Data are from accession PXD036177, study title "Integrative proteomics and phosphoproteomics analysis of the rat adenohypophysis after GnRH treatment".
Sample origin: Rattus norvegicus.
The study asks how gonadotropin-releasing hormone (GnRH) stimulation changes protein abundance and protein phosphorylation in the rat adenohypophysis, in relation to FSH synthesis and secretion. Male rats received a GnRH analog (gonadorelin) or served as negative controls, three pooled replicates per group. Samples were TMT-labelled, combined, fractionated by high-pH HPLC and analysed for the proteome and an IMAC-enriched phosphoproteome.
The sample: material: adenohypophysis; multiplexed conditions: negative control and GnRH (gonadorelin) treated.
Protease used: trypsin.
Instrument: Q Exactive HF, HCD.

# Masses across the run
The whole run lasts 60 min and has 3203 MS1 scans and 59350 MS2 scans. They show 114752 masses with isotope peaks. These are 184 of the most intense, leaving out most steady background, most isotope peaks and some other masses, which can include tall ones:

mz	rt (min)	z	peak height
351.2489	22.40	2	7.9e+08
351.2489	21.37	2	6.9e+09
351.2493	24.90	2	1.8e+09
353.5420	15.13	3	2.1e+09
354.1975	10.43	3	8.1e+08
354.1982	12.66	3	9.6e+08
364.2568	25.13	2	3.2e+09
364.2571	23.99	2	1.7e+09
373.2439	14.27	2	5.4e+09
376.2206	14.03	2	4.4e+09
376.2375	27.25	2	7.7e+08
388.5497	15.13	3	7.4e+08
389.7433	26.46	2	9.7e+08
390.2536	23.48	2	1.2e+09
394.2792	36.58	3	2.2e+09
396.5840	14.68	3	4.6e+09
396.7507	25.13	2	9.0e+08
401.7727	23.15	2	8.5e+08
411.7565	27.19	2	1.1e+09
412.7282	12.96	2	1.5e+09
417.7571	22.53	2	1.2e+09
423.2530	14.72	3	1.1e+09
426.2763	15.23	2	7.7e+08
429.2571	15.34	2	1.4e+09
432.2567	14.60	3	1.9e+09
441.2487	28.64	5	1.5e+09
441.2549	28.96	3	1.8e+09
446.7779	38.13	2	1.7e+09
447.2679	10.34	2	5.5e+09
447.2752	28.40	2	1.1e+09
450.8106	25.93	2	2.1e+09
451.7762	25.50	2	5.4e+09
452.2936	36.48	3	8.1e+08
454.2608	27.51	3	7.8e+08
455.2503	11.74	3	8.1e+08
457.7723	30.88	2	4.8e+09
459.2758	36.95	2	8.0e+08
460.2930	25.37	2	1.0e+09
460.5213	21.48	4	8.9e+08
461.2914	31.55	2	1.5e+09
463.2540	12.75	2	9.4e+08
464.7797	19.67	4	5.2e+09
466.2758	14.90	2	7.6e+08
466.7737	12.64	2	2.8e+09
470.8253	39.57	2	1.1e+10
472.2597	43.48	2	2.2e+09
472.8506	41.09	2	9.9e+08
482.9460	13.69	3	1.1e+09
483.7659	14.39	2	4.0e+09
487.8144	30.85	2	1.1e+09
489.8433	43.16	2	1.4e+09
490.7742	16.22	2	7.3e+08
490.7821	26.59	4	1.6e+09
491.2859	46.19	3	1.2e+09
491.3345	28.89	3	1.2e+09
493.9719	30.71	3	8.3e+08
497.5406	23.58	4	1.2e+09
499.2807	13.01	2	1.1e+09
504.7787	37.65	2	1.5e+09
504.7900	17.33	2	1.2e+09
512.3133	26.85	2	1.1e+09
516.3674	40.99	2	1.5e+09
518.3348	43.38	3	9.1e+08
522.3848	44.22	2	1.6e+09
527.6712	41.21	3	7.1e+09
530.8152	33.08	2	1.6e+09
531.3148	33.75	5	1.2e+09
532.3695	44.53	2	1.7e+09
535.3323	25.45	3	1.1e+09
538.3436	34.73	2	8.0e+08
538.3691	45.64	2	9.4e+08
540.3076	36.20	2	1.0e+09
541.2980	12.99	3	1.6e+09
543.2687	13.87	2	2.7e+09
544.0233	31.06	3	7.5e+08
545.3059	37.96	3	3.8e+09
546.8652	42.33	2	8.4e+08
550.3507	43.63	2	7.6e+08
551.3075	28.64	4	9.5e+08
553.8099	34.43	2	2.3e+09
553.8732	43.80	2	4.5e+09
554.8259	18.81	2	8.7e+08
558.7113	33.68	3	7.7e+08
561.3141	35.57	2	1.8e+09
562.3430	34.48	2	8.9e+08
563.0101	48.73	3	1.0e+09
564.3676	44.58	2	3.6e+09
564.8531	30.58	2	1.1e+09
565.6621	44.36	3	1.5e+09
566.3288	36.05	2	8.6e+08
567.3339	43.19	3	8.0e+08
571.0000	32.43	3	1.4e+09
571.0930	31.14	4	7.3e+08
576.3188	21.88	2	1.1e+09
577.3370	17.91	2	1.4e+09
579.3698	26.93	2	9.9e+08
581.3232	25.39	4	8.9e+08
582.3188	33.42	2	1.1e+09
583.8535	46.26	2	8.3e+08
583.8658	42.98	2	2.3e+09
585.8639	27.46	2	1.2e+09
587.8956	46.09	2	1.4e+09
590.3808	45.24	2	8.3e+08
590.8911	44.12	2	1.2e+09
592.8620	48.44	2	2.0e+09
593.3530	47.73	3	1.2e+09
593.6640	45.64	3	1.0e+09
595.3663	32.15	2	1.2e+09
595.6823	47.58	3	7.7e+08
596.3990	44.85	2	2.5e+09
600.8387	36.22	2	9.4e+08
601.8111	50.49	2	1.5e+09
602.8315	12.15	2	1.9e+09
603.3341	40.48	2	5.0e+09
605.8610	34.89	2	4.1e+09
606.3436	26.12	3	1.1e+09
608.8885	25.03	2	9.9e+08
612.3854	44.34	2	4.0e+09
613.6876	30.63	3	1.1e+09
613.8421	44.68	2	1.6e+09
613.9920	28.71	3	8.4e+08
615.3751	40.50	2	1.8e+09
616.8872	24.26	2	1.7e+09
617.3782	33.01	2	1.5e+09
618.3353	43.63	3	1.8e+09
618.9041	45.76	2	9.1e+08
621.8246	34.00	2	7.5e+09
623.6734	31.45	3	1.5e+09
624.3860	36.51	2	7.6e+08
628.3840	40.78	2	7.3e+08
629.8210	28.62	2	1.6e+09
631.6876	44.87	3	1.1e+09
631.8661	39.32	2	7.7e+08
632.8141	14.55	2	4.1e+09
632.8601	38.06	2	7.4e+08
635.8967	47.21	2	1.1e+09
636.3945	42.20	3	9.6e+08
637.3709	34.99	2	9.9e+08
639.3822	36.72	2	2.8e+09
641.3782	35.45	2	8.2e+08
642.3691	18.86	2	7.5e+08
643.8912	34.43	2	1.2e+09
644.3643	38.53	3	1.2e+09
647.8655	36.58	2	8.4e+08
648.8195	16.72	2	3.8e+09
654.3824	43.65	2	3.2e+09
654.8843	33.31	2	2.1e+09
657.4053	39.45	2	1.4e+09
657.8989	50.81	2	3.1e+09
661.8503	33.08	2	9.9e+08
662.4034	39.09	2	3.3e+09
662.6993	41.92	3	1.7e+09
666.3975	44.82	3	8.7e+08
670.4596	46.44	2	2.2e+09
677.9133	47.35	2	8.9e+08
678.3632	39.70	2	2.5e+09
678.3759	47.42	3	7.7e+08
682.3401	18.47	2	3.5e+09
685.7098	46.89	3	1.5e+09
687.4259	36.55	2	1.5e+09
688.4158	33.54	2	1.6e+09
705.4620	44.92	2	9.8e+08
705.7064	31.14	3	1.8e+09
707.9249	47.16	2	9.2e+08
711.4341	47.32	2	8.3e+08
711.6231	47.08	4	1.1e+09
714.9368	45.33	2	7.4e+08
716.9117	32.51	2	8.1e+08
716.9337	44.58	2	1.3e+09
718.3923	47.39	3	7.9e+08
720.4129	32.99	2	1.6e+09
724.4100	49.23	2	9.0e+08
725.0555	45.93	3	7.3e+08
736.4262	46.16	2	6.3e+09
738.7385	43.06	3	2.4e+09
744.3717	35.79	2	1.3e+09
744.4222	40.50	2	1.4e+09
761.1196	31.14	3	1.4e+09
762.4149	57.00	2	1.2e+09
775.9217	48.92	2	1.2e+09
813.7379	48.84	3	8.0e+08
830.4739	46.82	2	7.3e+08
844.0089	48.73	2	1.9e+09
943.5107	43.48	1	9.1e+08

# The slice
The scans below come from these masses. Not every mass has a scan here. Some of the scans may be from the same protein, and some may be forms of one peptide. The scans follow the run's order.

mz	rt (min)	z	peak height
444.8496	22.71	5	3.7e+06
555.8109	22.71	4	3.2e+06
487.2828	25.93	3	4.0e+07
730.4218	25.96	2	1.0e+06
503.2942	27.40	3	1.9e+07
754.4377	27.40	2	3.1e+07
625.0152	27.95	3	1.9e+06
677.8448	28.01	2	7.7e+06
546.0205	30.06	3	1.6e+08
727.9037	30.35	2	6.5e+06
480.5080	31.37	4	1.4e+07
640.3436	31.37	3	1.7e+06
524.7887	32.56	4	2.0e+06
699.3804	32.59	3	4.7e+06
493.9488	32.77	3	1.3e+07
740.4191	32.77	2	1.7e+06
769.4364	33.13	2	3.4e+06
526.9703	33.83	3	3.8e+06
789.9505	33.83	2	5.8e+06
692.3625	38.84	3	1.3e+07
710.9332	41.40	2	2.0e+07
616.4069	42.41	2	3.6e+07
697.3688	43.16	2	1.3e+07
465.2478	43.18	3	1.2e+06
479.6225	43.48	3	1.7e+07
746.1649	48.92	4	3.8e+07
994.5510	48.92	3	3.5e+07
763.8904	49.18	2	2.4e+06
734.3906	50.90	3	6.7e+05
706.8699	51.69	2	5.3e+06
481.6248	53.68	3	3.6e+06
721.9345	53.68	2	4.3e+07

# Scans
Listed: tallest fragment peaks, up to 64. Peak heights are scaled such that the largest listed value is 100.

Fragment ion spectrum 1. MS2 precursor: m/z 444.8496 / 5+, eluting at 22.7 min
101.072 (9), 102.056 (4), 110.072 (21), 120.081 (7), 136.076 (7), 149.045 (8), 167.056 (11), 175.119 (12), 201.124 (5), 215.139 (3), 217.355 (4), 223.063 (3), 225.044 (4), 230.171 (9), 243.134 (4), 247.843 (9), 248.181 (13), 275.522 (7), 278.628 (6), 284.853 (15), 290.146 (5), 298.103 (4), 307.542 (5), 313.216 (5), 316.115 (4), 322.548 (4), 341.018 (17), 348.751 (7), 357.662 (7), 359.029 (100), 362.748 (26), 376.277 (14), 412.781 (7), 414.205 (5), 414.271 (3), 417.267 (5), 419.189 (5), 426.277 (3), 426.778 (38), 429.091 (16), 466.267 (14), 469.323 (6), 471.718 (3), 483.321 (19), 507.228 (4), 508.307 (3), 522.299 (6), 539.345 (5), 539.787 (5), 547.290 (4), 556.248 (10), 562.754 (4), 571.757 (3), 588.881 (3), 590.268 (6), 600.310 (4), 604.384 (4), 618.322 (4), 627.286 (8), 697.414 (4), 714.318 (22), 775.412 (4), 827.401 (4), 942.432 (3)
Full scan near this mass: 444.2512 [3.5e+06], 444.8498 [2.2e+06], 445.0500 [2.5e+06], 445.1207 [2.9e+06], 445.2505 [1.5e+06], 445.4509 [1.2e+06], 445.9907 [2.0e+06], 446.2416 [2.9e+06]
Best hit: (+229.16)-K(+229.16)HQLLEADISAHEDR, probability 99%
Interpreted peaks: 175.119 is y1, 290.146 is y2, 419.189 is y3, 556.248 is y4, 278.628 is y4 2+, 627.286 is y5, 714.318 is y6, 357.662 is y6 2+, 827.401 is y7, 414.205 is y7 2+, 942.432 is y8, 471.718 is y8 2+, 571.757 is y10 2+, 362.748 is b2 2+, 426.778 is b3 2+, 284.853 is b3 3+, 483.321 is b4 2+, 322.548 is b4 3+, 604.384 is b6 2+, 697.414 is b8 2+, 562.754 is y10-H2O 2+, 298.103 is EAD-H2O internal, 316.115 is EAD internal, 101.072 is imm(Q), 102.056 is imm(E), 110.072 is imm(H), 230.171 is whole tag

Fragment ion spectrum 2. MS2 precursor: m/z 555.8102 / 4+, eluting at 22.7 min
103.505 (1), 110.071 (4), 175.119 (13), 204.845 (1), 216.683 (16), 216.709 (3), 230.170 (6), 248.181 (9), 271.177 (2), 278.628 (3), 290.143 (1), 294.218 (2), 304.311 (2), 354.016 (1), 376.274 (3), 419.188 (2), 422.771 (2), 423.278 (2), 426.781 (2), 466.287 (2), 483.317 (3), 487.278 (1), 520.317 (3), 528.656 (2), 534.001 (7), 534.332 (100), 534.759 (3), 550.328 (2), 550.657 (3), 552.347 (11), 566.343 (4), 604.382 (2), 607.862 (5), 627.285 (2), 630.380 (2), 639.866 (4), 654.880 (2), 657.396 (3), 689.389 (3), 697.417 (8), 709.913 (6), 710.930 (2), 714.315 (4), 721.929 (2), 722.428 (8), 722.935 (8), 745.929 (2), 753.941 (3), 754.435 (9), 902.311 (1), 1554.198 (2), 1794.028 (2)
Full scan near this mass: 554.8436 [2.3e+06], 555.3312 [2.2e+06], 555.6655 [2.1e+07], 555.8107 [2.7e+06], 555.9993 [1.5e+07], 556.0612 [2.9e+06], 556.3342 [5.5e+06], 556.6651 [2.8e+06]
The same neutral mass as scan 1, in a different charge state and at about the same time. Shared peaks include scan 1's b6 2+, b8 2+, y1, y2, y3, y4 2+, y5 and y6.
Best hit: (+229.16)-K(+229.16)HQLLEADISAHEDR, probability 99%
Interpreted peaks: 175.119 is y1, 290.143 is y2, 419.188 is y3, 278.628 is y4 2+, 627.285 is y5, 714.315 is y6, 294.218 is b1 2+, 426.781 is b3 2+, 483.317 is b4 2+, 604.382 is b6 2+, 697.417 is b8 2+, 110.071 is imm(H), 230.170 is whole tag

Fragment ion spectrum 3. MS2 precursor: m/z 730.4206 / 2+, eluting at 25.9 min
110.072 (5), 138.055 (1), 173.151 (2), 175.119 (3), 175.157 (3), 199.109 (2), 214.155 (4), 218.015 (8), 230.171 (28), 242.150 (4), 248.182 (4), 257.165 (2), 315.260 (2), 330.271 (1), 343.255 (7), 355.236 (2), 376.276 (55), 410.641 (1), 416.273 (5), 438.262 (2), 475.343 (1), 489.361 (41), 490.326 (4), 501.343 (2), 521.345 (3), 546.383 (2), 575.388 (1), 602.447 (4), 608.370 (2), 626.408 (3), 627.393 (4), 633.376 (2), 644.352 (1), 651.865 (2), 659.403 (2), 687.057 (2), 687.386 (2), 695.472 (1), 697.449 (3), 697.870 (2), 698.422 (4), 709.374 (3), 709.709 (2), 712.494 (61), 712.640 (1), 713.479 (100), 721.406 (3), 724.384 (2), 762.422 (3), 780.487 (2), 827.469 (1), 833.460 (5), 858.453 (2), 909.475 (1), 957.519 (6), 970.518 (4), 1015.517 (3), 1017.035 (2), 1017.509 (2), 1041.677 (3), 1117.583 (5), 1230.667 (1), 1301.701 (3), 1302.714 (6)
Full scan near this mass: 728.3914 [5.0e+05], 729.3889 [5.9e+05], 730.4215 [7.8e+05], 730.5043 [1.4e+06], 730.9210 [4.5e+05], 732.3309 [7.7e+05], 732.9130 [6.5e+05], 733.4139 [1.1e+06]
Best hit: (+229.16)-LFHAEQEK(+229.16), probability 99%
Interpreted peaks: 376.276 is y1, 633.376 is y3, 762.422 is y4, 833.460 is y5, 970.518 is y6, 1117.583 is y7, 343.255 is b1, 490.326 is b2, 627.393 is b3, 698.422 is b4, 827.469 is b5, 315.260 is a1, 721.406 is prec-H2O 2+, 110.072 is imm(H), 230.171 is whole tag

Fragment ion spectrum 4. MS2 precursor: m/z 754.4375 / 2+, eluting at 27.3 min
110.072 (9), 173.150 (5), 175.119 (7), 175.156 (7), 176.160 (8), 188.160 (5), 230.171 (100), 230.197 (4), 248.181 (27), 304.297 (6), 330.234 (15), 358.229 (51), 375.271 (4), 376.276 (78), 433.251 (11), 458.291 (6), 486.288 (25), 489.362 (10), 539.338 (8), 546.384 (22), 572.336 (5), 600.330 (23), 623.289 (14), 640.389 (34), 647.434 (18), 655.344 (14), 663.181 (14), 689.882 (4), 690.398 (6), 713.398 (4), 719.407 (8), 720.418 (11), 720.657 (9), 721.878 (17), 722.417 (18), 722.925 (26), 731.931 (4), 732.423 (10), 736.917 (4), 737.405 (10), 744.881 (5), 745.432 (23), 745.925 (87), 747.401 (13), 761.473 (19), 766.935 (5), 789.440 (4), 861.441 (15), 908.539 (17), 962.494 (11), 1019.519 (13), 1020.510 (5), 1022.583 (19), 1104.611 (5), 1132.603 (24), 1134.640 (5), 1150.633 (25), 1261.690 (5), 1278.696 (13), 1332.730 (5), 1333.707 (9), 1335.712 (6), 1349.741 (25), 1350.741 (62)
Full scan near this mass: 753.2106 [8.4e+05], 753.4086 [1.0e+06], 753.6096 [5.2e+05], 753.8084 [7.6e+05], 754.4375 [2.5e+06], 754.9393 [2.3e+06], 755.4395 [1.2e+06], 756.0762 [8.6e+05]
Best hit: (+229.16)-QQNFNTGIK(+229.16), probability 99%
Interpreted peaks: 376.276 is y1, 489.362 is y2, 546.384 is y3, 647.434 is y4, 761.473 is y5, 908.539 is y6, 1022.583 is y7, 1150.633 is y8, 358.229 is b1, 486.288 is b2, 600.330 is b3, 747.401 is b4, 861.441 is b5, 962.494 is b6, 1019.519 is b7, 1132.603 is b8, 330.234 is a1, 458.291 is a2, 572.336 is a3, 719.407 is a4, 745.432 is prec-H2O 2+, 745.925 is prec-NH3 2+, 230.171 is whole tag

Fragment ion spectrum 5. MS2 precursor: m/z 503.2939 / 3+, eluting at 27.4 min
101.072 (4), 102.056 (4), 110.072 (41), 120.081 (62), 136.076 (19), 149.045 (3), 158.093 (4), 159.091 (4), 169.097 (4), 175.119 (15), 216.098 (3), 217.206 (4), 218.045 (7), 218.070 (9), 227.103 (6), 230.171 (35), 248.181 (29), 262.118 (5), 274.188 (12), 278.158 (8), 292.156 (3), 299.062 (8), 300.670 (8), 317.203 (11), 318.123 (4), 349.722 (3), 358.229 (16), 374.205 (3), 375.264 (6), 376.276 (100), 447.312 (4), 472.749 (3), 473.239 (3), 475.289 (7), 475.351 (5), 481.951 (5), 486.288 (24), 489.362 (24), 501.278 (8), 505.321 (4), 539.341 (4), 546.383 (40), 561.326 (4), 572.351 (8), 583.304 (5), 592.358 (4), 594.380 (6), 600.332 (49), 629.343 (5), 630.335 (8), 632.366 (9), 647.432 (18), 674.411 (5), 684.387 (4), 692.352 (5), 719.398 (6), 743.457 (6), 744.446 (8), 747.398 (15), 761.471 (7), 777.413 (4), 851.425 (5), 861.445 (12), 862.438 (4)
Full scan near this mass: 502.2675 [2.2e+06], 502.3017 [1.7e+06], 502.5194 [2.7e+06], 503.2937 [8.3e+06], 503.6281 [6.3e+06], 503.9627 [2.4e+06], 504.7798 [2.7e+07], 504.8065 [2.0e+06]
The same neutral mass as scan 4, at another charge and at about the same time. The peaks in common include scan 4's b3, b4, b5, y1, y2, y3, y4 and y5.
Best hit: (+229.16)-QQNFNTGIK(+229.16), probability 99%
Interpreted peaks: 376.276 is y1, 489.362 is y2, 546.383 is y3, 647.432 is y4, 761.471 is y5, 358.229 is b1, 486.288 is b2, 600.332 is b3, 747.398 is b4, 861.445 is b5, 743.457 is y5-H2O, 744.446 is y5-NH3, 583.304 is b3-NH3, 216.098 is NT internal, 262.118 is NF internal, 101.072 is imm(Q), 120.081 is imm(F), 230.171 is whole tag

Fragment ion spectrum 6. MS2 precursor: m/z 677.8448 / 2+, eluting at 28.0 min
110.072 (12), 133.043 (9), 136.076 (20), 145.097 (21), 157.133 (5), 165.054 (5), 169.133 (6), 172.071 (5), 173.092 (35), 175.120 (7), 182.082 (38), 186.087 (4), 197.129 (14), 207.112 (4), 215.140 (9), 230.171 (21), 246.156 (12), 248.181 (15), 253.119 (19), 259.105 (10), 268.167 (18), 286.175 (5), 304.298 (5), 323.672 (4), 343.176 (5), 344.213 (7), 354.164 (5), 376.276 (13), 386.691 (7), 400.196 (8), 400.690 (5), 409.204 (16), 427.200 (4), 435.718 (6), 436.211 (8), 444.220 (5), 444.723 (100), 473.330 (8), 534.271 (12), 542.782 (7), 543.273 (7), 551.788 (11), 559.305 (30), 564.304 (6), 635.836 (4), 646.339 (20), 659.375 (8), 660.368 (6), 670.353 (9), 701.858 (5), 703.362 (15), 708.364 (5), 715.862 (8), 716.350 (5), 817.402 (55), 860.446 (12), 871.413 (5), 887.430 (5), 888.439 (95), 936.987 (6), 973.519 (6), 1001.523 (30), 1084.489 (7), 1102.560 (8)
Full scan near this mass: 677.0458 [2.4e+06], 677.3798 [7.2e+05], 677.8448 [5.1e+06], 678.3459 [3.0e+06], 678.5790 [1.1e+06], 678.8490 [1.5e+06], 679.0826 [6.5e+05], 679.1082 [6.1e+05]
Best hit: (+229.16)-NSQSGNALTAY, probability 99%
Interpreted peaks: 182.082 is y1, 253.119 is y2, 354.164 is y3, 344.213 is b1, 559.305 is b3, 646.339 is b4, 703.362 is b5, 817.402 is b6, 888.439 is b7, 1001.523 is b8, 871.413 is b7-NH3, 860.446 is a7, 259.105 is SGN internal, 268.167 is ALT-H2O internal, 286.175 is ALT internal, 136.076 is imm(Y), 230.171 is whole tag

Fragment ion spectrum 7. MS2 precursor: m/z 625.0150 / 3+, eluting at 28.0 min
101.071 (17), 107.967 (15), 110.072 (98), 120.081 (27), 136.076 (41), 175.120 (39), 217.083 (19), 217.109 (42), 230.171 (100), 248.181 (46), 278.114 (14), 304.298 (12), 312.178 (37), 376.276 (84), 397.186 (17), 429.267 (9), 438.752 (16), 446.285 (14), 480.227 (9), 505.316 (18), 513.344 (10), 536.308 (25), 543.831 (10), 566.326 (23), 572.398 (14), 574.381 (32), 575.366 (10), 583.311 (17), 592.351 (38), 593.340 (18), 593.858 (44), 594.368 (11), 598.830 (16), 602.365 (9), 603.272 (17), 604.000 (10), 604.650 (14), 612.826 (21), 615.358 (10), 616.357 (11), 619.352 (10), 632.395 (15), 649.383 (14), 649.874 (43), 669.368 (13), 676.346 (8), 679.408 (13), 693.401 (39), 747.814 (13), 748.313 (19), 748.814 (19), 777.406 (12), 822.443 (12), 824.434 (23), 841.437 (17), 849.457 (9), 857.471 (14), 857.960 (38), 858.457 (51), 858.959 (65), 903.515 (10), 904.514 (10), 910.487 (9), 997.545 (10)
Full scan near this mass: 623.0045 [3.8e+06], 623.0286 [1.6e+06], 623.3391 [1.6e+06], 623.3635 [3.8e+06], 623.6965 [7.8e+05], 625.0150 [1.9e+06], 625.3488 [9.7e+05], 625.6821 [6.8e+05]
Best hit: (+229.16)-K(+229.16)C(+57.02)ESGGFIC(+57.02)K(+229.16), probability 90%
Interpreted peaks: 376.276 is y1, 536.308 is y2, 649.383 is y3, 910.487 is y6, 997.545 is y7, 438.752 is b3 2+, 612.826 is b7 2+, 669.368 is b8 2+, 120.081 is imm(F), 230.171 is whole tag

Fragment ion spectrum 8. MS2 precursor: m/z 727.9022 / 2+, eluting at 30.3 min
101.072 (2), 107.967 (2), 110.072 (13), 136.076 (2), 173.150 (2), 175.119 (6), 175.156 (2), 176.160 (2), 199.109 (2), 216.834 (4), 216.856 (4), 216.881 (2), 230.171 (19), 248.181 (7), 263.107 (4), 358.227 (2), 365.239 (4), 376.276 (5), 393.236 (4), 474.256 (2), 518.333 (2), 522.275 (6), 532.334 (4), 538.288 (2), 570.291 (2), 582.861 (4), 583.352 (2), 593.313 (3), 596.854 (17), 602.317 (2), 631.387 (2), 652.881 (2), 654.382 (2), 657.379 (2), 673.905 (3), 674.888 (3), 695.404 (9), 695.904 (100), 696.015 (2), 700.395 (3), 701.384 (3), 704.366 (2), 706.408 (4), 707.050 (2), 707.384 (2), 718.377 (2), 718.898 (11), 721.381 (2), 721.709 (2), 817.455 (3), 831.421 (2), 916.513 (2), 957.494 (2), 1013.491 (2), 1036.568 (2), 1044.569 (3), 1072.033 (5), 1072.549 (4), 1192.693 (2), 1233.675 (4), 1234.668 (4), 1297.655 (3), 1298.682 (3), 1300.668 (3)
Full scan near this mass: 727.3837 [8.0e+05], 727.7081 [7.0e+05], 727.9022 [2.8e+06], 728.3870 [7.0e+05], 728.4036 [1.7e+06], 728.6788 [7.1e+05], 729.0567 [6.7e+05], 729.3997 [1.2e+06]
Best hit: (+229.16)-YEALK(+229.16)EPM(+15.99), probability 50%; or (+229.16)-YEALK(+229.16)EP(+15.99)M, probability 45%
Positional isomers that this scan does not fully resolve.
Interpreted peaks for the leading candidate: 263.107 is y2, 393.236 is b1, 522.275 is b2, 593.313 is b3, 706.408 is b4, 532.334 is b5 2+, 1192.693 is b6, 596.854 is b6 2+, 199.109 is y2-CH4SO, 916.513 is y6-NH3, 1044.569 is y7-H2O, 365.239 is a1, 695.904 is prec-CH4SO 2+, 718.898 is prec-H2O 2+, 136.076 is imm(Y), 230.171 is whole tag

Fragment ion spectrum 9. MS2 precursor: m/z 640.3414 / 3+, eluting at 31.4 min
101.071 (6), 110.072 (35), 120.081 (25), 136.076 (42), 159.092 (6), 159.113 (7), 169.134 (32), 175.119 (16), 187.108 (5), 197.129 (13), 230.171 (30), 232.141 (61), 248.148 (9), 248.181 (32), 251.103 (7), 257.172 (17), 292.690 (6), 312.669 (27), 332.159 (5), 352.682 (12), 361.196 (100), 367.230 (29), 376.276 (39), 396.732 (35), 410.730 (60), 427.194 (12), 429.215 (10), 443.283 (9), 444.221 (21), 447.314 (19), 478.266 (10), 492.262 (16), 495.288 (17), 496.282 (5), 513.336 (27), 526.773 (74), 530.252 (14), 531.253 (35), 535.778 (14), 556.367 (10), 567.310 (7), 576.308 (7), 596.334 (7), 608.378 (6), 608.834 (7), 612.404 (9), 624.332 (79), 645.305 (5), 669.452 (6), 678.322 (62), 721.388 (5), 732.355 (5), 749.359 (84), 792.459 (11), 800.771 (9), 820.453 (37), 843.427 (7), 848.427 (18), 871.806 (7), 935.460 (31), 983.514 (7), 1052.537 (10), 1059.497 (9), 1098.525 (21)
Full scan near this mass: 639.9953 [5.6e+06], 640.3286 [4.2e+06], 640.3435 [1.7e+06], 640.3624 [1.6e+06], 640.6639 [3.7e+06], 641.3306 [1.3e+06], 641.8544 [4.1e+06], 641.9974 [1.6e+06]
Best hit: (+229.16)-HEAFETDFTVHK(+229.16), probability 99%
Interpreted peaks: 376.276 is y1, 513.336 is y2, 257.172 is y2 2+, 612.404 is y3, 367.230 is b1, 567.310 is b3, 843.427 is b5, 1059.497 is b7, 530.252 is b7 2+, 478.266 is b2-H2O, 645.305 is b9-H2O 2+, 110.072 is imm(H), 120.081 is imm(F), 230.171 is whole tag

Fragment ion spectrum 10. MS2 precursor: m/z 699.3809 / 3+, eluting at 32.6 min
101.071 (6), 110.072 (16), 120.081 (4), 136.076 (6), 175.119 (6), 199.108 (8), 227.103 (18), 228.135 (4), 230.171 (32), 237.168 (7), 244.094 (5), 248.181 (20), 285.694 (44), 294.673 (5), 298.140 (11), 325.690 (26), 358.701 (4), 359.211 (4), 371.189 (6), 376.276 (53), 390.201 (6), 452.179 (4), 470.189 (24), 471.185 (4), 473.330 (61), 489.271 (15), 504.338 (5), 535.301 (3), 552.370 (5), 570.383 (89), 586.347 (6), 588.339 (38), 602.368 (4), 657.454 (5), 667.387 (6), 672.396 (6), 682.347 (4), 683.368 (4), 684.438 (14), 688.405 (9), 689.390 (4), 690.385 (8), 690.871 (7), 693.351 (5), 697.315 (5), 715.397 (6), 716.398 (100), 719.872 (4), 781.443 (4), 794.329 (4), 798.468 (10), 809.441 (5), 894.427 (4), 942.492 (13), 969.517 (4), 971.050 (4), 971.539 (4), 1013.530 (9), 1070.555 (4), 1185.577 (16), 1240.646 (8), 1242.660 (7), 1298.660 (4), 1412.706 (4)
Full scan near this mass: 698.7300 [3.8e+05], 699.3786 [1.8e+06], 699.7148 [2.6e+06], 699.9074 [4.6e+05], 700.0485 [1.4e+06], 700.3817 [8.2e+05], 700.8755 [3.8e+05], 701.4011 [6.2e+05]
Best hit: (+229.16)-C(+57.02)VVQPEAGDLNNPPK(+229.16), probability 99%
Interpreted peaks: 376.276 is y1, 473.330 is y2, 237.168 is y2 2+, 570.383 is y3, 285.694 is y3 2+, 798.468 is y5, 690.871 is y11 2+, 390.201 is b1, 489.271 is b2, 588.339 is b3, 716.398 is b4, 942.492 is b6, 1013.530 is b7, 1070.555 is b8, 1185.577 is b9, 1298.660 is b10, 1412.706 is b11, 552.370 is y3-H2O, 781.443 is y5-NH3, 688.405 is a4, 199.108 is PE-CO internal, 227.103 is PE internal, 228.135 is VQ internal, 244.094 is AGD internal, 298.140 is PEA internal, 470.189 is PEAGD internal, 101.071 is imm(Q), 230.171 is whole tag

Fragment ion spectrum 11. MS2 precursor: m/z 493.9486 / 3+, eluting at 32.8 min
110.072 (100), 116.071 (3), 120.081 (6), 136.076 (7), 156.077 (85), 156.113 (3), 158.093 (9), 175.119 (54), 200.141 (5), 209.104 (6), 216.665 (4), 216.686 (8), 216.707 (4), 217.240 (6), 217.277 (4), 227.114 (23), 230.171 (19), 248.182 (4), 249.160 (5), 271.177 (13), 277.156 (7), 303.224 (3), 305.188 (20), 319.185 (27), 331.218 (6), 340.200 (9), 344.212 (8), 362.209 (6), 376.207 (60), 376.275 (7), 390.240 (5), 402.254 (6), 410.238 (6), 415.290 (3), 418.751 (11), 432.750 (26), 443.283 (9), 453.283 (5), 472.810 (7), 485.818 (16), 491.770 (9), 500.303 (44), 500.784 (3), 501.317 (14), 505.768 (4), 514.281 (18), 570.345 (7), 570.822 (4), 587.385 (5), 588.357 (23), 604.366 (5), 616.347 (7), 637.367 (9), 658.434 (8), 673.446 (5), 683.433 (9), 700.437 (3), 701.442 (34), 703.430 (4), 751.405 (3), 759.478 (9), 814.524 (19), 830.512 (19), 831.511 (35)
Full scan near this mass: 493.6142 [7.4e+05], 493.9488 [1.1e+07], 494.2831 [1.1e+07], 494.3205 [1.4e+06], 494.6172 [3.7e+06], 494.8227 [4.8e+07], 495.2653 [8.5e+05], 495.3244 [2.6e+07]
Best hit: (+229.16)-NVGHNIYILAH, probability 99%
Interpreted peaks: 156.077 is y1, 227.114 is y2, 340.200 is y3, 453.283 is y4, 616.347 is y5, 344.212 is b1, 443.283 is b2, 500.303 is b3, 637.367 is b4, 319.185 is b4 2+, 751.405 is b5, 376.207 is b5 2+, 432.750 is b6 2+, 514.281 is b7 2+, 570.822 is b8 2+, 209.104 is y2-H2O, 505.768 is b7-NH3 2+, 415.290 is a2, 249.160 is IY-CO internal, 277.156 is IY internal, 390.240 is IYI internal, 110.072 is imm(H), 136.076 is imm(Y), 230.171 is whole tag

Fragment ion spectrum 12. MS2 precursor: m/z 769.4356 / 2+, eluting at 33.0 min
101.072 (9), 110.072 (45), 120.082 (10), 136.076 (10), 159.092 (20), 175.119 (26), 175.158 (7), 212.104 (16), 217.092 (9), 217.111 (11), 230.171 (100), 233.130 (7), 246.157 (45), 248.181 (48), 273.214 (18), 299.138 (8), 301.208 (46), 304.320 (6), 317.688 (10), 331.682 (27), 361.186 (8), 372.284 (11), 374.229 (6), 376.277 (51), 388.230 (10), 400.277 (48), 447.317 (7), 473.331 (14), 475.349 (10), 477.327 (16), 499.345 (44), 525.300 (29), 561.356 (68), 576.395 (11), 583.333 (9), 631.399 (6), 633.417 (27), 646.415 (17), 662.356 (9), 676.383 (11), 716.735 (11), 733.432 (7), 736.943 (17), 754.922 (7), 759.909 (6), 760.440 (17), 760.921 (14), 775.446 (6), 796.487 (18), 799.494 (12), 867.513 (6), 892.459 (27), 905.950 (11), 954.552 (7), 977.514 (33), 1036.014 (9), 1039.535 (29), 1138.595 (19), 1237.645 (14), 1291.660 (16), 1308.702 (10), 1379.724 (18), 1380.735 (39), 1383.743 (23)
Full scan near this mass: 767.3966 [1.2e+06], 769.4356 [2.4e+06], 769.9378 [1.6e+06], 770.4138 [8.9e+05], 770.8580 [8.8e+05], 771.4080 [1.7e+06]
Best hit: (+229.16)-AVVFSEDGQK(+229.16), probability 99%
Interpreted peaks: 376.277 is y1, 561.356 is y3, 676.383 is y4, 892.459 is y6, 1039.535 is y7, 1138.595 is y8, 301.208 is b1, 400.277 is b2, 499.345 is b3, 646.415 is b4, 977.514 is b7, 273.214 is a1, 372.284 is a2, 760.921 is prec-NH3 2+, 101.072 is imm(Q), 120.082 is imm(F), 230.171 is whole tag

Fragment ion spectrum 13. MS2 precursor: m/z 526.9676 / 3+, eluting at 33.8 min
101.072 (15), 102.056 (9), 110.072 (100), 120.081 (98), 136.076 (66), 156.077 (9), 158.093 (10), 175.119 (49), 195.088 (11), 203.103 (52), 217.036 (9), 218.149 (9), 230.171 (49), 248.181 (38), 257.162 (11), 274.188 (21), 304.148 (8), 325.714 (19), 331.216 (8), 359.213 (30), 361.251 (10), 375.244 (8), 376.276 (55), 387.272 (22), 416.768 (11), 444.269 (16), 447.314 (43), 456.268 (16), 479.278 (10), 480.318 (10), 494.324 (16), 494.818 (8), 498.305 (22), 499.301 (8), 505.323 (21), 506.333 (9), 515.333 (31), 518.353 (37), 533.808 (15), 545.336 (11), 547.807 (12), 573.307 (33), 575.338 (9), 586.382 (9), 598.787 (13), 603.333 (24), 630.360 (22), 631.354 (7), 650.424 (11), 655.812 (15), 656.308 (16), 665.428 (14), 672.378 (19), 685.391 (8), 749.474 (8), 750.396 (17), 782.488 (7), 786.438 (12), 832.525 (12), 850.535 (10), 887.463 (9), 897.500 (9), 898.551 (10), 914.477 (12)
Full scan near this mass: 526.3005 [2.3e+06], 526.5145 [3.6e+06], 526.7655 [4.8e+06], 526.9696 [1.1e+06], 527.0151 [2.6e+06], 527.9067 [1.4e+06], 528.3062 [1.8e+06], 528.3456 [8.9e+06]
Best hit: (+229.16)-VN(+0.98)EVNQFAAK(+229.16), probability 98%
Interpreted peaks: 376.276 is y1, 447.314 is y2, 518.353 is y3, 665.428 is y4, 444.269 is b2, 573.307 is b3, 672.378 is b4, 914.477 is b6, 101.072 is imm(Q), 102.056 is imm(E), 120.081 is imm(F), 230.171 is whole tag

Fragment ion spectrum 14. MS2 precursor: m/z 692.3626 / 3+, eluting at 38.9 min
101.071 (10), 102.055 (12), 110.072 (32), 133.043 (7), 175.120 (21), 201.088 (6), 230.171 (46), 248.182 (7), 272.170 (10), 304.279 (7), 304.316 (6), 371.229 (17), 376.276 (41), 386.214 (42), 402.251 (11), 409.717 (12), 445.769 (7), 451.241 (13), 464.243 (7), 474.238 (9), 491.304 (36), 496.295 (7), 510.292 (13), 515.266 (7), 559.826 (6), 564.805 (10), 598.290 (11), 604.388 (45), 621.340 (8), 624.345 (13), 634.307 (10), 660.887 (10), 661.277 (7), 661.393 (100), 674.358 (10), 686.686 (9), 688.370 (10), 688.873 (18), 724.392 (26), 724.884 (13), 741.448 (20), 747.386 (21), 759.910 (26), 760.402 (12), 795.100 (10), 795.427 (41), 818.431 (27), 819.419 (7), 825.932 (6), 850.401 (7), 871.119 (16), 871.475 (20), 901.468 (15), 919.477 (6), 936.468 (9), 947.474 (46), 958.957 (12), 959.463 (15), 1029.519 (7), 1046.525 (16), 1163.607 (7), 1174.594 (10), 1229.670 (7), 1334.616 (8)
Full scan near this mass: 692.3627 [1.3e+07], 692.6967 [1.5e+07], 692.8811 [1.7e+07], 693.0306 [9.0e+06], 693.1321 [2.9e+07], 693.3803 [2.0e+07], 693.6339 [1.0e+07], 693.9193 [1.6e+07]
Best hit: (+229.16)-GEMSLAEVQC(+57.02)HLDK(+229.16), probability 99%
Interpreted peaks: 376.276 is y1, 491.304 is y2, 604.388 is y3, 741.448 is y4, 371.229 is y4 2+, 901.468 is y5, 451.241 is y5 2+, 1029.519 is y6, 515.266 is y6 2+, 564.805 is y7 2+, 634.307 is b4, 747.386 is b5, 818.431 is b6, 947.474 is b7, 1046.525 is b8, 1174.594 is b9, 1334.616 is b10, 850.401 is b13 2+, 919.477 is a7, 686.686 is prec-NH3 3+, 101.071 is imm(Q), 102.055 is imm(E), 110.072 is imm(H), 133.043 is imm(C(cam)), 230.171 is whole tag

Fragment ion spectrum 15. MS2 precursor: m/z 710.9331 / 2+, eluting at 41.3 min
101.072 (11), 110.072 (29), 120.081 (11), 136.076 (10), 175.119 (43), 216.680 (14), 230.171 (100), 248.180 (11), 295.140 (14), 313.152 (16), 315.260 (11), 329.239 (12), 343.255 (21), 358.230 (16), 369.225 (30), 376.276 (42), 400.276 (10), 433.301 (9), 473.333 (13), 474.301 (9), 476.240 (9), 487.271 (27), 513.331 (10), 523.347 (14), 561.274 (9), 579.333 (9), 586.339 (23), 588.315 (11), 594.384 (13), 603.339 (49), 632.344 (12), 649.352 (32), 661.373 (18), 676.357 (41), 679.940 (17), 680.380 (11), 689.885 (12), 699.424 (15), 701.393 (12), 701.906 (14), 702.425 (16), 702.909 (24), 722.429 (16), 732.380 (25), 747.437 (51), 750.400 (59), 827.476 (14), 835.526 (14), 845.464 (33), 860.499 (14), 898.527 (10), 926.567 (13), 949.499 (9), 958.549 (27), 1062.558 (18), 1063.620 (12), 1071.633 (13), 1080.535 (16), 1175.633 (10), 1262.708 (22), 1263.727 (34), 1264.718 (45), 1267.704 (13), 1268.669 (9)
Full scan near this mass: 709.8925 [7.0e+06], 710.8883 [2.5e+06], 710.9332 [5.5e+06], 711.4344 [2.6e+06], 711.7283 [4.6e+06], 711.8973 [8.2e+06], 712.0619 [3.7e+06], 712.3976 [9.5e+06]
Best hit: (+229.16)-QEVLQAFK(+229.16), probability 99%
Interpreted peaks: 376.276 is y1, 523.347 is y2, 594.384 is y3, 722.429 is y4, 835.526 is y5, 1063.620 is y7, 358.230 is b1, 487.271 is b2, 586.339 is b3, 699.424 is b4, 827.476 is b5, 898.527 is b6, 702.425 is prec-NH3 2+, 101.072 is imm(Q), 120.081 is imm(F), 230.171 is whole tag
Another precursor seems to contribute: (+229.16)-SFGQTPSQLLIEPHPPR/3 at m/z 711.73, with 175.119 is y1, 369.225 is y3, 603.339 is y5, 649.352 is b4, 732.380 is y6, 750.400 is b5, 845.464 is y7, 958.549 is y8, 1071.633 is y9, 1175.633 is b9

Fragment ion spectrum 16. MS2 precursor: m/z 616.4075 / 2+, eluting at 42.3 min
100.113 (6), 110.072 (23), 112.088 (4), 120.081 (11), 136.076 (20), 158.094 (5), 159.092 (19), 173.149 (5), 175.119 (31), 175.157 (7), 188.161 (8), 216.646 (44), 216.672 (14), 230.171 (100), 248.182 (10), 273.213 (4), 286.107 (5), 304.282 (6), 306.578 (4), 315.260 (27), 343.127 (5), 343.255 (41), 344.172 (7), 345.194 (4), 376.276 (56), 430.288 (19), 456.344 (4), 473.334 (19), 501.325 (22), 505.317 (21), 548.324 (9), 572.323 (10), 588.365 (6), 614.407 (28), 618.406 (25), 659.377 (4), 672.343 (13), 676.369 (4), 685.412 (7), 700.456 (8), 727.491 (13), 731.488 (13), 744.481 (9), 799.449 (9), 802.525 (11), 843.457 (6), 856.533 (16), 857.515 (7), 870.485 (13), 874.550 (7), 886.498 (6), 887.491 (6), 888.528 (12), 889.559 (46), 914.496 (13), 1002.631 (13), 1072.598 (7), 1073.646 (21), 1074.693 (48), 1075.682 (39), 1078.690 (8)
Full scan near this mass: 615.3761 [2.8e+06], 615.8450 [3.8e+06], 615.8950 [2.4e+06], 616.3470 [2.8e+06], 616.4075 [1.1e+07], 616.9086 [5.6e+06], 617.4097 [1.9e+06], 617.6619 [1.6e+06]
Best hit: (+229.16)-ISAIIEK(+229.16), probability 99%
Interpreted peaks: 376.276 is y1, 505.317 is y2, 618.406 is y3, 731.488 is y4, 802.525 is y5, 889.559 is y6, 343.255 is b1, 430.288 is b2, 501.325 is b3, 614.407 is b4, 727.491 is b5, 856.533 is b6, 315.260 is a1, 473.334 is a3, 230.171 is whole tag

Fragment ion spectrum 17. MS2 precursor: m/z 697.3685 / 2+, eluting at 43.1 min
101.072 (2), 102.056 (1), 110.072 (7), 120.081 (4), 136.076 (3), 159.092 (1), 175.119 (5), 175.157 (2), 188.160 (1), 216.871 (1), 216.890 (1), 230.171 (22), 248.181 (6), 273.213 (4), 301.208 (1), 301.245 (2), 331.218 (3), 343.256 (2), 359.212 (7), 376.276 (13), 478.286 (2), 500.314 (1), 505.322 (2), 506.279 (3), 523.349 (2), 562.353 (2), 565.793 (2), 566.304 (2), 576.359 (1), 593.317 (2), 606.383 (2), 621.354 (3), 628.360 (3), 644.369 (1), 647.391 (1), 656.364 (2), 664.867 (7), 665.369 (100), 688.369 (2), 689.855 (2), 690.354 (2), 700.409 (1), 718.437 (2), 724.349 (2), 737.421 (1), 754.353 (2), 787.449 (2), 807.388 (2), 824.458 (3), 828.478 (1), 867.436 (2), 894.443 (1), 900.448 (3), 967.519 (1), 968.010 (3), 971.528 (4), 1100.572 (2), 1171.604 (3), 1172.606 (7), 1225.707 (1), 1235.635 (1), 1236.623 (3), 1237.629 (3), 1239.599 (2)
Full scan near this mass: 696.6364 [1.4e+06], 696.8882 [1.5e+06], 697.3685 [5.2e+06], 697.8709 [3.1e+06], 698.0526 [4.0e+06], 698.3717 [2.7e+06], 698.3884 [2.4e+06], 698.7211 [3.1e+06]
Best hit: (+229.16)-EFSMM(+15.99)FK(+229.16), probability 75%; or (+229.16)-EFSM(+15.99)MFK(+229.16), probability 15%
Positional isomers that this scan does not fully resolve.
Interpreted peaks for the leading candidate: 376.276 is y1, 523.349 is y2, 359.212 is b1, 506.279 is b2, 593.317 is b3, 724.349 is b4, 606.383 is y3-CH4SO, 737.421 is y4-CH4SO, 824.458 is y5-CH4SO, 971.528 is y6-CH4SO, 807.388 is b5-CH4SO, 331.218 is a1, 478.286 is a2, 665.369 is prec-CH4SO 2+, 688.369 is prec-H2O 2+, 102.056 is imm(E), 120.081 is imm(F), 230.171 is whole tag

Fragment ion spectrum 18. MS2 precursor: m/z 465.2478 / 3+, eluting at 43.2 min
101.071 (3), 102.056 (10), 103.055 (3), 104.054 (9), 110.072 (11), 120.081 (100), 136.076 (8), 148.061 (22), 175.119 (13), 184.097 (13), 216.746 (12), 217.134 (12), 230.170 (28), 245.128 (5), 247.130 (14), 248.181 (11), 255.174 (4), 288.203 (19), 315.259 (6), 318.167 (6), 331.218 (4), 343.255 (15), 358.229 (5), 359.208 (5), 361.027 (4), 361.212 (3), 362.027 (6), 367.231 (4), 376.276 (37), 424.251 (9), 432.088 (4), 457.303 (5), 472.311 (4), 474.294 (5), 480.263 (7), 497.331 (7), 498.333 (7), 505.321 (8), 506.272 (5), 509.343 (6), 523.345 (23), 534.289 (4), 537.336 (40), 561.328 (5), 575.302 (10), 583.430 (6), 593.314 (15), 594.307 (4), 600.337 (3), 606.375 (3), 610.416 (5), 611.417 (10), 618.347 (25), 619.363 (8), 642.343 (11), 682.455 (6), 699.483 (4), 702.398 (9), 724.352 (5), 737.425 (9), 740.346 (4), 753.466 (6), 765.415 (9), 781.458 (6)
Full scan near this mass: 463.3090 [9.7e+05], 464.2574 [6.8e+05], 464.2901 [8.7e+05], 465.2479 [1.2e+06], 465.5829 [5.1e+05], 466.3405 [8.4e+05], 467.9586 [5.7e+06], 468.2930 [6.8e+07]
Best hit: (+229.16)-EFSMM(+15.99)FK(+229.16), probability 80%; or (+229.16)-EFSM(+15.99)MFK(+229.16), probability 15%
Positional isomers that this scan does not fully resolve.
Interpreted peaks for the leading candidate: 376.276 is y1, 523.345 is y2, 359.208 is b1, 593.314 is b3, 724.352 is b4, 737.425 is y4-CH4SO, 575.302 is b3-H2O, 331.218 is a1, 102.056 is imm(E), 104.054 is imm(M), 120.081 is imm(F), 230.170 is whole tag

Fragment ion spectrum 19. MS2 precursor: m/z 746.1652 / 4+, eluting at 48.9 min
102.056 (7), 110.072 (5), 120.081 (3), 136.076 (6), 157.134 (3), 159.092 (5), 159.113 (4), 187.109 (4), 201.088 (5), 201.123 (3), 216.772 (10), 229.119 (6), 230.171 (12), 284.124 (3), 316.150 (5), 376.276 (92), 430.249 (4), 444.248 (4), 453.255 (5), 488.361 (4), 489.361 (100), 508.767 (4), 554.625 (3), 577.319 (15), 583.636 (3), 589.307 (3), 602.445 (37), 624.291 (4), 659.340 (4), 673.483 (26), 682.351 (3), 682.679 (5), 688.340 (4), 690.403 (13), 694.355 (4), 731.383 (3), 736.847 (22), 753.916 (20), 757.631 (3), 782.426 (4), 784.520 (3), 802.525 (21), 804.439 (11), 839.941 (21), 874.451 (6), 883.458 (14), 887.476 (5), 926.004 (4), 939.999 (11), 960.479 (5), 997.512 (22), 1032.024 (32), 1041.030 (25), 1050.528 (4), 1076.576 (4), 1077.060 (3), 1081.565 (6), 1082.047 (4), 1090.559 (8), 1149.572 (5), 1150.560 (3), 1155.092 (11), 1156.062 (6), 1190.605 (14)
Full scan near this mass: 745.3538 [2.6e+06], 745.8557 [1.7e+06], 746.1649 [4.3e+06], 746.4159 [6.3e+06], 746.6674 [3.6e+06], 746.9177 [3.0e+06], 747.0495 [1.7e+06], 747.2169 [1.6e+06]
Best hit: (+229.16)-EAFLNTEDK(+229.16)GDSLDSVEALIK(+229.16), probability 99%
Interpreted peaks: 376.276 is y1, 489.361 is y2, 602.445 is y3, 673.483 is y4, 802.525 is y5, 430.249 is b2, 577.319 is b3, 690.403 is b4, 804.439 is b5, 1149.572 is b8, 753.916 is b9 2+, 782.426 is b10 2+, 839.941 is b11 2+, 883.458 is b12 2+, 939.999 is b13 2+, 997.512 is b14 2+, 1041.030 is b15 2+, 1090.559 is b16 2+, 1155.092 is b17 2+, 1190.605 is b18 2+, 784.520 is y5-H2O, 887.476 is b6-H2O, 874.451 is b12-H2O 2+, 1032.024 is b15-H2O 2+, 1081.565 is b16-H2O 2+, 1082.047 is b16-NH3 2+, 159.113 is SV-CO internal, 187.109 is SV internal, 201.088 is EA internal, 201.123 is SL internal, 229.119 is LD internal, 316.150 is DSL internal, 102.056 is imm(E), 120.081 is imm(F), 230.171 is whole tag

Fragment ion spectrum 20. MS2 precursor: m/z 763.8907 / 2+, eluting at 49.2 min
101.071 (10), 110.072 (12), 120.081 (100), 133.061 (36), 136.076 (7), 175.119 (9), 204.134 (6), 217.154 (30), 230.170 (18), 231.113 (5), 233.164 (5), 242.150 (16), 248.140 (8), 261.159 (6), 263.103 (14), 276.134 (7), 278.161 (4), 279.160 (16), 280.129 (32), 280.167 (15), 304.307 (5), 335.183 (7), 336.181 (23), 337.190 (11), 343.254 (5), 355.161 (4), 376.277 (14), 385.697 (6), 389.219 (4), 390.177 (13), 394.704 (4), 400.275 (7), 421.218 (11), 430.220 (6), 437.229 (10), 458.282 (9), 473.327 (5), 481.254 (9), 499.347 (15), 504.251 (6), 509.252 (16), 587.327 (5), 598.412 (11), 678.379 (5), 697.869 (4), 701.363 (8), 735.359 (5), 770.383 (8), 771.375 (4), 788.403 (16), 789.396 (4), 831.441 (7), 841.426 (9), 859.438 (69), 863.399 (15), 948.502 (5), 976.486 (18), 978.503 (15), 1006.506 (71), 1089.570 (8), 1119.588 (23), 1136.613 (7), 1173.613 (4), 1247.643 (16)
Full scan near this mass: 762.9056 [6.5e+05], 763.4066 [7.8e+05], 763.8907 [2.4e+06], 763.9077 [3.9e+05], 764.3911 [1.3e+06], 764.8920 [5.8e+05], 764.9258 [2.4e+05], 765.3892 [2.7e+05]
Best hit: (+229.16)-LDENSAFLQFN, probability 99%
Interpreted peaks: 133.061 is y1, 280.129 is y2, 343.254 is b1, 458.282 is b2, 587.327 is b3, 701.363 is b4, 788.403 is b5, 859.438 is b6, 1006.506 is b7, 1119.588 is b8, 1247.643 is b9, 263.103 is y2-NH3, 390.177 is y3-H2O, 504.251 is y4-NH3, 770.383 is b5-H2O, 771.375 is b5-NH3, 841.426 is b6-H2O, 831.441 is a6, 233.164 is FL-CO internal, 242.150 is LQ internal, 248.140 is QF-CO internal, 261.159 is FL internal, 276.134 is QF internal, 389.219 is FLQ internal, 101.071 is imm(Q), 120.081 is imm(F), 230.170 is whole tag

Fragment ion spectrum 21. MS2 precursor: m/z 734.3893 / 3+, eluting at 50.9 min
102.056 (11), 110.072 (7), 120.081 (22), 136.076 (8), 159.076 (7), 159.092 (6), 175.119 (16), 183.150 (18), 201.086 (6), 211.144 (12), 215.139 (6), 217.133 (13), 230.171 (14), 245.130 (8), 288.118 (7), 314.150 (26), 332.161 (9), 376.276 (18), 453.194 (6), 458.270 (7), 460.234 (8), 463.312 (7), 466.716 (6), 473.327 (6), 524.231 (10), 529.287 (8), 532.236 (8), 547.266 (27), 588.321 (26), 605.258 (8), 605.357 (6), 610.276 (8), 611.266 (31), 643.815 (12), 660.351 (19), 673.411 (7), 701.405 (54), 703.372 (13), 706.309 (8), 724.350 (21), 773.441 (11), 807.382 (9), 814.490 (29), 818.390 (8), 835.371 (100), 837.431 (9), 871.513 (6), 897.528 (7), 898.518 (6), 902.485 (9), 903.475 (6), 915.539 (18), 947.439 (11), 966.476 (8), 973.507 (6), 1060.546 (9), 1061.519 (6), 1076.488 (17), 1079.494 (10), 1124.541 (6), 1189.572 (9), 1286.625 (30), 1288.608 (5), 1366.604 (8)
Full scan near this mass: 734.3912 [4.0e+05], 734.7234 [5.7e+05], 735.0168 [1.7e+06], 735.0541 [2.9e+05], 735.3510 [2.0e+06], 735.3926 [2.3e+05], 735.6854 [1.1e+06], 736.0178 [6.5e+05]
Best hit: (+229.16)-EATGLLTPLEEDMFHLR, probability 99%
Interpreted peaks: 175.119 is y1, 703.372 is y5, 947.439 is y7, 1076.488 is y8, 1189.572 is y9, 1286.625 is y10, 643.815 is y10 2+, 588.321 is b4, 701.405 is b5, 814.490 is b6, 915.539 is b7, 897.528 is b7-H2O, 673.411 is a5, 102.056 is imm(E), 110.072 is imm(H), 120.081 is imm(F), 230.171 is whole tag
Another precursor seems to contribute: (+229.16)-MEDTEPFSAELLSAMM(+15.99)R/3 at m/z 735.02, with 453.194 is y3, 524.231 is y4, 611.266 is y5, 724.350 is y6, 835.371 is b5, 837.431 is y7, 966.476 is y8, 1079.494 is b7, 1124.541 is y10, 1366.604 is b10

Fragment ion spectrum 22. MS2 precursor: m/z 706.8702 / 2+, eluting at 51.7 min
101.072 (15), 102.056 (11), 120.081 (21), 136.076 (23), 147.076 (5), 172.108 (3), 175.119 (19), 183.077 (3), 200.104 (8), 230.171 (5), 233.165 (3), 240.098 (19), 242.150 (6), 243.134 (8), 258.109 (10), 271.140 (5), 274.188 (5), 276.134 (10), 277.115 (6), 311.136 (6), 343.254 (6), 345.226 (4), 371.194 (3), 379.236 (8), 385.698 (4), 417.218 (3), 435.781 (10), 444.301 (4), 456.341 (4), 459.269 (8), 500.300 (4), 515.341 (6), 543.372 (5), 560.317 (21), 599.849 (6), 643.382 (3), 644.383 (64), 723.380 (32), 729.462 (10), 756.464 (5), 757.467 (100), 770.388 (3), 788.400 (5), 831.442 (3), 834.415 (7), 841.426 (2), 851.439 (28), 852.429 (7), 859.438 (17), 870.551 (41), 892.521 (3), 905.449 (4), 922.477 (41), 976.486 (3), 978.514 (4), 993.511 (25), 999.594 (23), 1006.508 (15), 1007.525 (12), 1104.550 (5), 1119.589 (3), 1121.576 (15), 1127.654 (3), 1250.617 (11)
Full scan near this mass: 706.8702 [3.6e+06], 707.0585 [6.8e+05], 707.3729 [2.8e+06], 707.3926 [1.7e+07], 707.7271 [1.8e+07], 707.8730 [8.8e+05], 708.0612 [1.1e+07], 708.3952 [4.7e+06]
Against scan 20, this peptide measures about 114.04 Da lighter. Shared peaks include scan 20's b1, b5, b6, b7 and b8.
Best hit: (+229.16)-LDENSAFLQF, probability 80%
Interpreted peaks: 343.254 is b1, 788.400 is b5, 859.438 is b6, 1006.508 is b7, 1119.589 is b8, 276.134 is y2-H2O, 277.115 is y2-NH3, 770.388 is b5-H2O, 841.426 is b6-H2O, 831.442 is a6, 978.514 is a7, 101.072 is imm(Q), 102.056 is imm(E), 120.081 is imm(F), 230.171 is whole tag

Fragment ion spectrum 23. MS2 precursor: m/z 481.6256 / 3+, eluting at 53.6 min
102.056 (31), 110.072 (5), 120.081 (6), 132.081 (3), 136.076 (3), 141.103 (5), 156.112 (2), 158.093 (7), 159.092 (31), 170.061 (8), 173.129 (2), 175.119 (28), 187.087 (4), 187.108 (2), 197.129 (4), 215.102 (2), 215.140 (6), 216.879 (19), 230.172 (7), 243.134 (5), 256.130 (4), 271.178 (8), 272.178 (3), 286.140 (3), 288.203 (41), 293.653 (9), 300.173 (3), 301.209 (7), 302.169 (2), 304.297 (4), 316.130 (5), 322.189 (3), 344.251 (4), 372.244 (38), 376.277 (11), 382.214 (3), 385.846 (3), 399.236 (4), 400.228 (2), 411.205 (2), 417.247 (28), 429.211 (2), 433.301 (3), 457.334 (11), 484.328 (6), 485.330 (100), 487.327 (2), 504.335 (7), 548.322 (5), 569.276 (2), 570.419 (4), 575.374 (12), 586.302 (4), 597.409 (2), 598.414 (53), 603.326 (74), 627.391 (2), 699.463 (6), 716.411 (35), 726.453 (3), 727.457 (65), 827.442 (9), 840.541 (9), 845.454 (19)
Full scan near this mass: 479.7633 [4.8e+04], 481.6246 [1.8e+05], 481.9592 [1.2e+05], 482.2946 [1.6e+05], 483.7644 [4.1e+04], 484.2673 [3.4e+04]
Best hit: (+229.16)-AALLELWELR, probability 99%
Interpreted peaks: 175.119 is y1, 288.203 is y2, 417.247 is y3, 603.326 is y4, 302.169 is y4 2+, 716.411 is y5, 845.454 is y6, 301.209 is b1, 372.244 is b2, 485.330 is b3, 598.414 is b4, 727.457 is b5, 840.541 is b6, 158.093 is y1-NH3, 271.178 is y2-NH3, 399.236 is y3-H2O, 586.302 is y4-NH3, 293.653 is y4-NH3 2+, 827.442 is y6-H2O, 344.251 is a2, 457.334 is a3, 570.419 is a4, 699.463 is a5, 215.140 is LE-CO internal, 243.134 is LE internal, 272.178 is LW-CO internal, 300.173 is LW internal, 316.130 is WE internal, 102.056 is imm(E), 159.092 is imm(W), 230.172 is whole tag

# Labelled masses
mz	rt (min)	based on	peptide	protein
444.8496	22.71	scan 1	(+229.16)-K(+229.16)HQLLEADISAHEDR	Sptan1
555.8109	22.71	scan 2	(+229.16)-K(+229.16)HQLLEADISAHEDR	Sptan1
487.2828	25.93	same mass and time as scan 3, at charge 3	(+229.16)-LFHAEQEK(+229.16)	Itpr1 (or a close relative)
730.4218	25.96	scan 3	(+229.16)-LFHAEQEK(+229.16)	Itpr1 (or a close relative)
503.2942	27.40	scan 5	(+229.16)-QQNFNTGIK(+229.16)	Sptan1
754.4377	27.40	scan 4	(+229.16)-QQNFNTGIK(+229.16)	Sptan1
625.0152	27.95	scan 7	(+229.16)-K(+229.16)C(+57.02)ESGGFIC(+57.02)K(+229.16)	Itpr1
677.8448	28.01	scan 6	(+229.16)-NSQSGNALTAY	Fam210a
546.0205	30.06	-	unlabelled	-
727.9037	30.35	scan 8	(+229.16)-YEALK(+229.16)EPM(+15.99) (site uncertain)	Sptan1
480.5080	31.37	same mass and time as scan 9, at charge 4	(+229.16)-HEAFETDFTVHK(+229.16)	Sptan1
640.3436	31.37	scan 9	(+229.16)-HEAFETDFTVHK(+229.16)	Sptan1
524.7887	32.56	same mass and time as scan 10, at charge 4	(+229.16)-C(+57.02)VVQPEAGDLNNPPK(+229.16)	Itpr1
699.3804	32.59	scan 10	(+229.16)-C(+57.02)VVQPEAGDLNNPPK(+229.16)	Itpr1
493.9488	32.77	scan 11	(+229.16)-NVGHNIYILAH	Itpr1
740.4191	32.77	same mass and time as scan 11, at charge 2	(+229.16)-NVGHNIYILAH	Itpr1
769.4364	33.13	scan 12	(+229.16)-AVVFSEDGQK(+229.16)	Wdr55
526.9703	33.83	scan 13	(+229.16)-VN(+0.98)EVNQFAAK(+229.16)	Sptan1
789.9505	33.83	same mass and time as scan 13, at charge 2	(+229.16)-VN(+0.98)EVNQFAAK(+229.16)	Sptan1
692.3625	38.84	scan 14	(+229.16)-GEMSLAEVQC(+57.02)HLDK(+229.16)	Itpr1
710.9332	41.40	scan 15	(+229.16)-QEVLQAFK(+229.16)	Itpr1
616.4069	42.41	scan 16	(+229.16)-ISAIIEK(+229.16)	Wdr55
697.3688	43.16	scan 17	(+229.16)-EFSMM(+15.99)FK(+229.16) (site uncertain)	Sptan1
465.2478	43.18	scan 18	(+229.16)-EFSMM(+15.99)FK(+229.16) (site uncertain)	Sptan1
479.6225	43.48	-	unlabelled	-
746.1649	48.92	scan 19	(+229.16)-EAFLNTEDK(+229.16)GDSLDSVEALIK(+229.16)	Sptan1
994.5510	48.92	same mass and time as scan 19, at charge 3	(+229.16)-EAFLNTEDK(+229.16)GDSLDSVEALIK(+229.16)	Sptan1
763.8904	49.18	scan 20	(+229.16)-LDENSAFLQFN	Sptan1
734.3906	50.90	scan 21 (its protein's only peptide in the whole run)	(+229.16)-EATGLLTPLEEDMFHLR	Nphp4 (rests on one peptide)
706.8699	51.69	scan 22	(+229.16)-LDENSAFLQF (uncertain)	Sptan1, if the peptide is right
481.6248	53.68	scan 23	(+229.16)-AALLELWELR	Sptan1
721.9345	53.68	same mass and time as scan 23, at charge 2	(+229.16)-AALLELWELR	Sptan1

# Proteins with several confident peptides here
- Scans 1, 2, 4, 5, 8, 9, 13, 17, 18, 19, 20 and 23: 9 peptides of Spectrin alpha chain, non-erythrocytic 1 (Sptan1, P16086). These scans cover residues 205-214, 450-459, 766-773, 1465-1485, 1660-1668, 1699-1713, 1912-1923, 1972-1982 and 2327-2333 of its 2472 residues. Scan 22 may belong here too.
- Scans 3, 7, 10, 11, 14 and 15: 6 peptides of Inositol 1,4,5-trisphosphate-gated calcium channel ITPR1 (Itpr1, P29994). These scans cover residues 37-51, 242-249, 1091-1098, 1646-1655, 1788-1801 and 2151-2161 of its 2750 residues. 1 of the peptides could also come from a close relative.
- Scans 12 and 16: 2 peptides of IK cytokine (Wdr55, A0A0H2UHX4). These scans cover residues 504-510 and 636-645 of its 931 residues.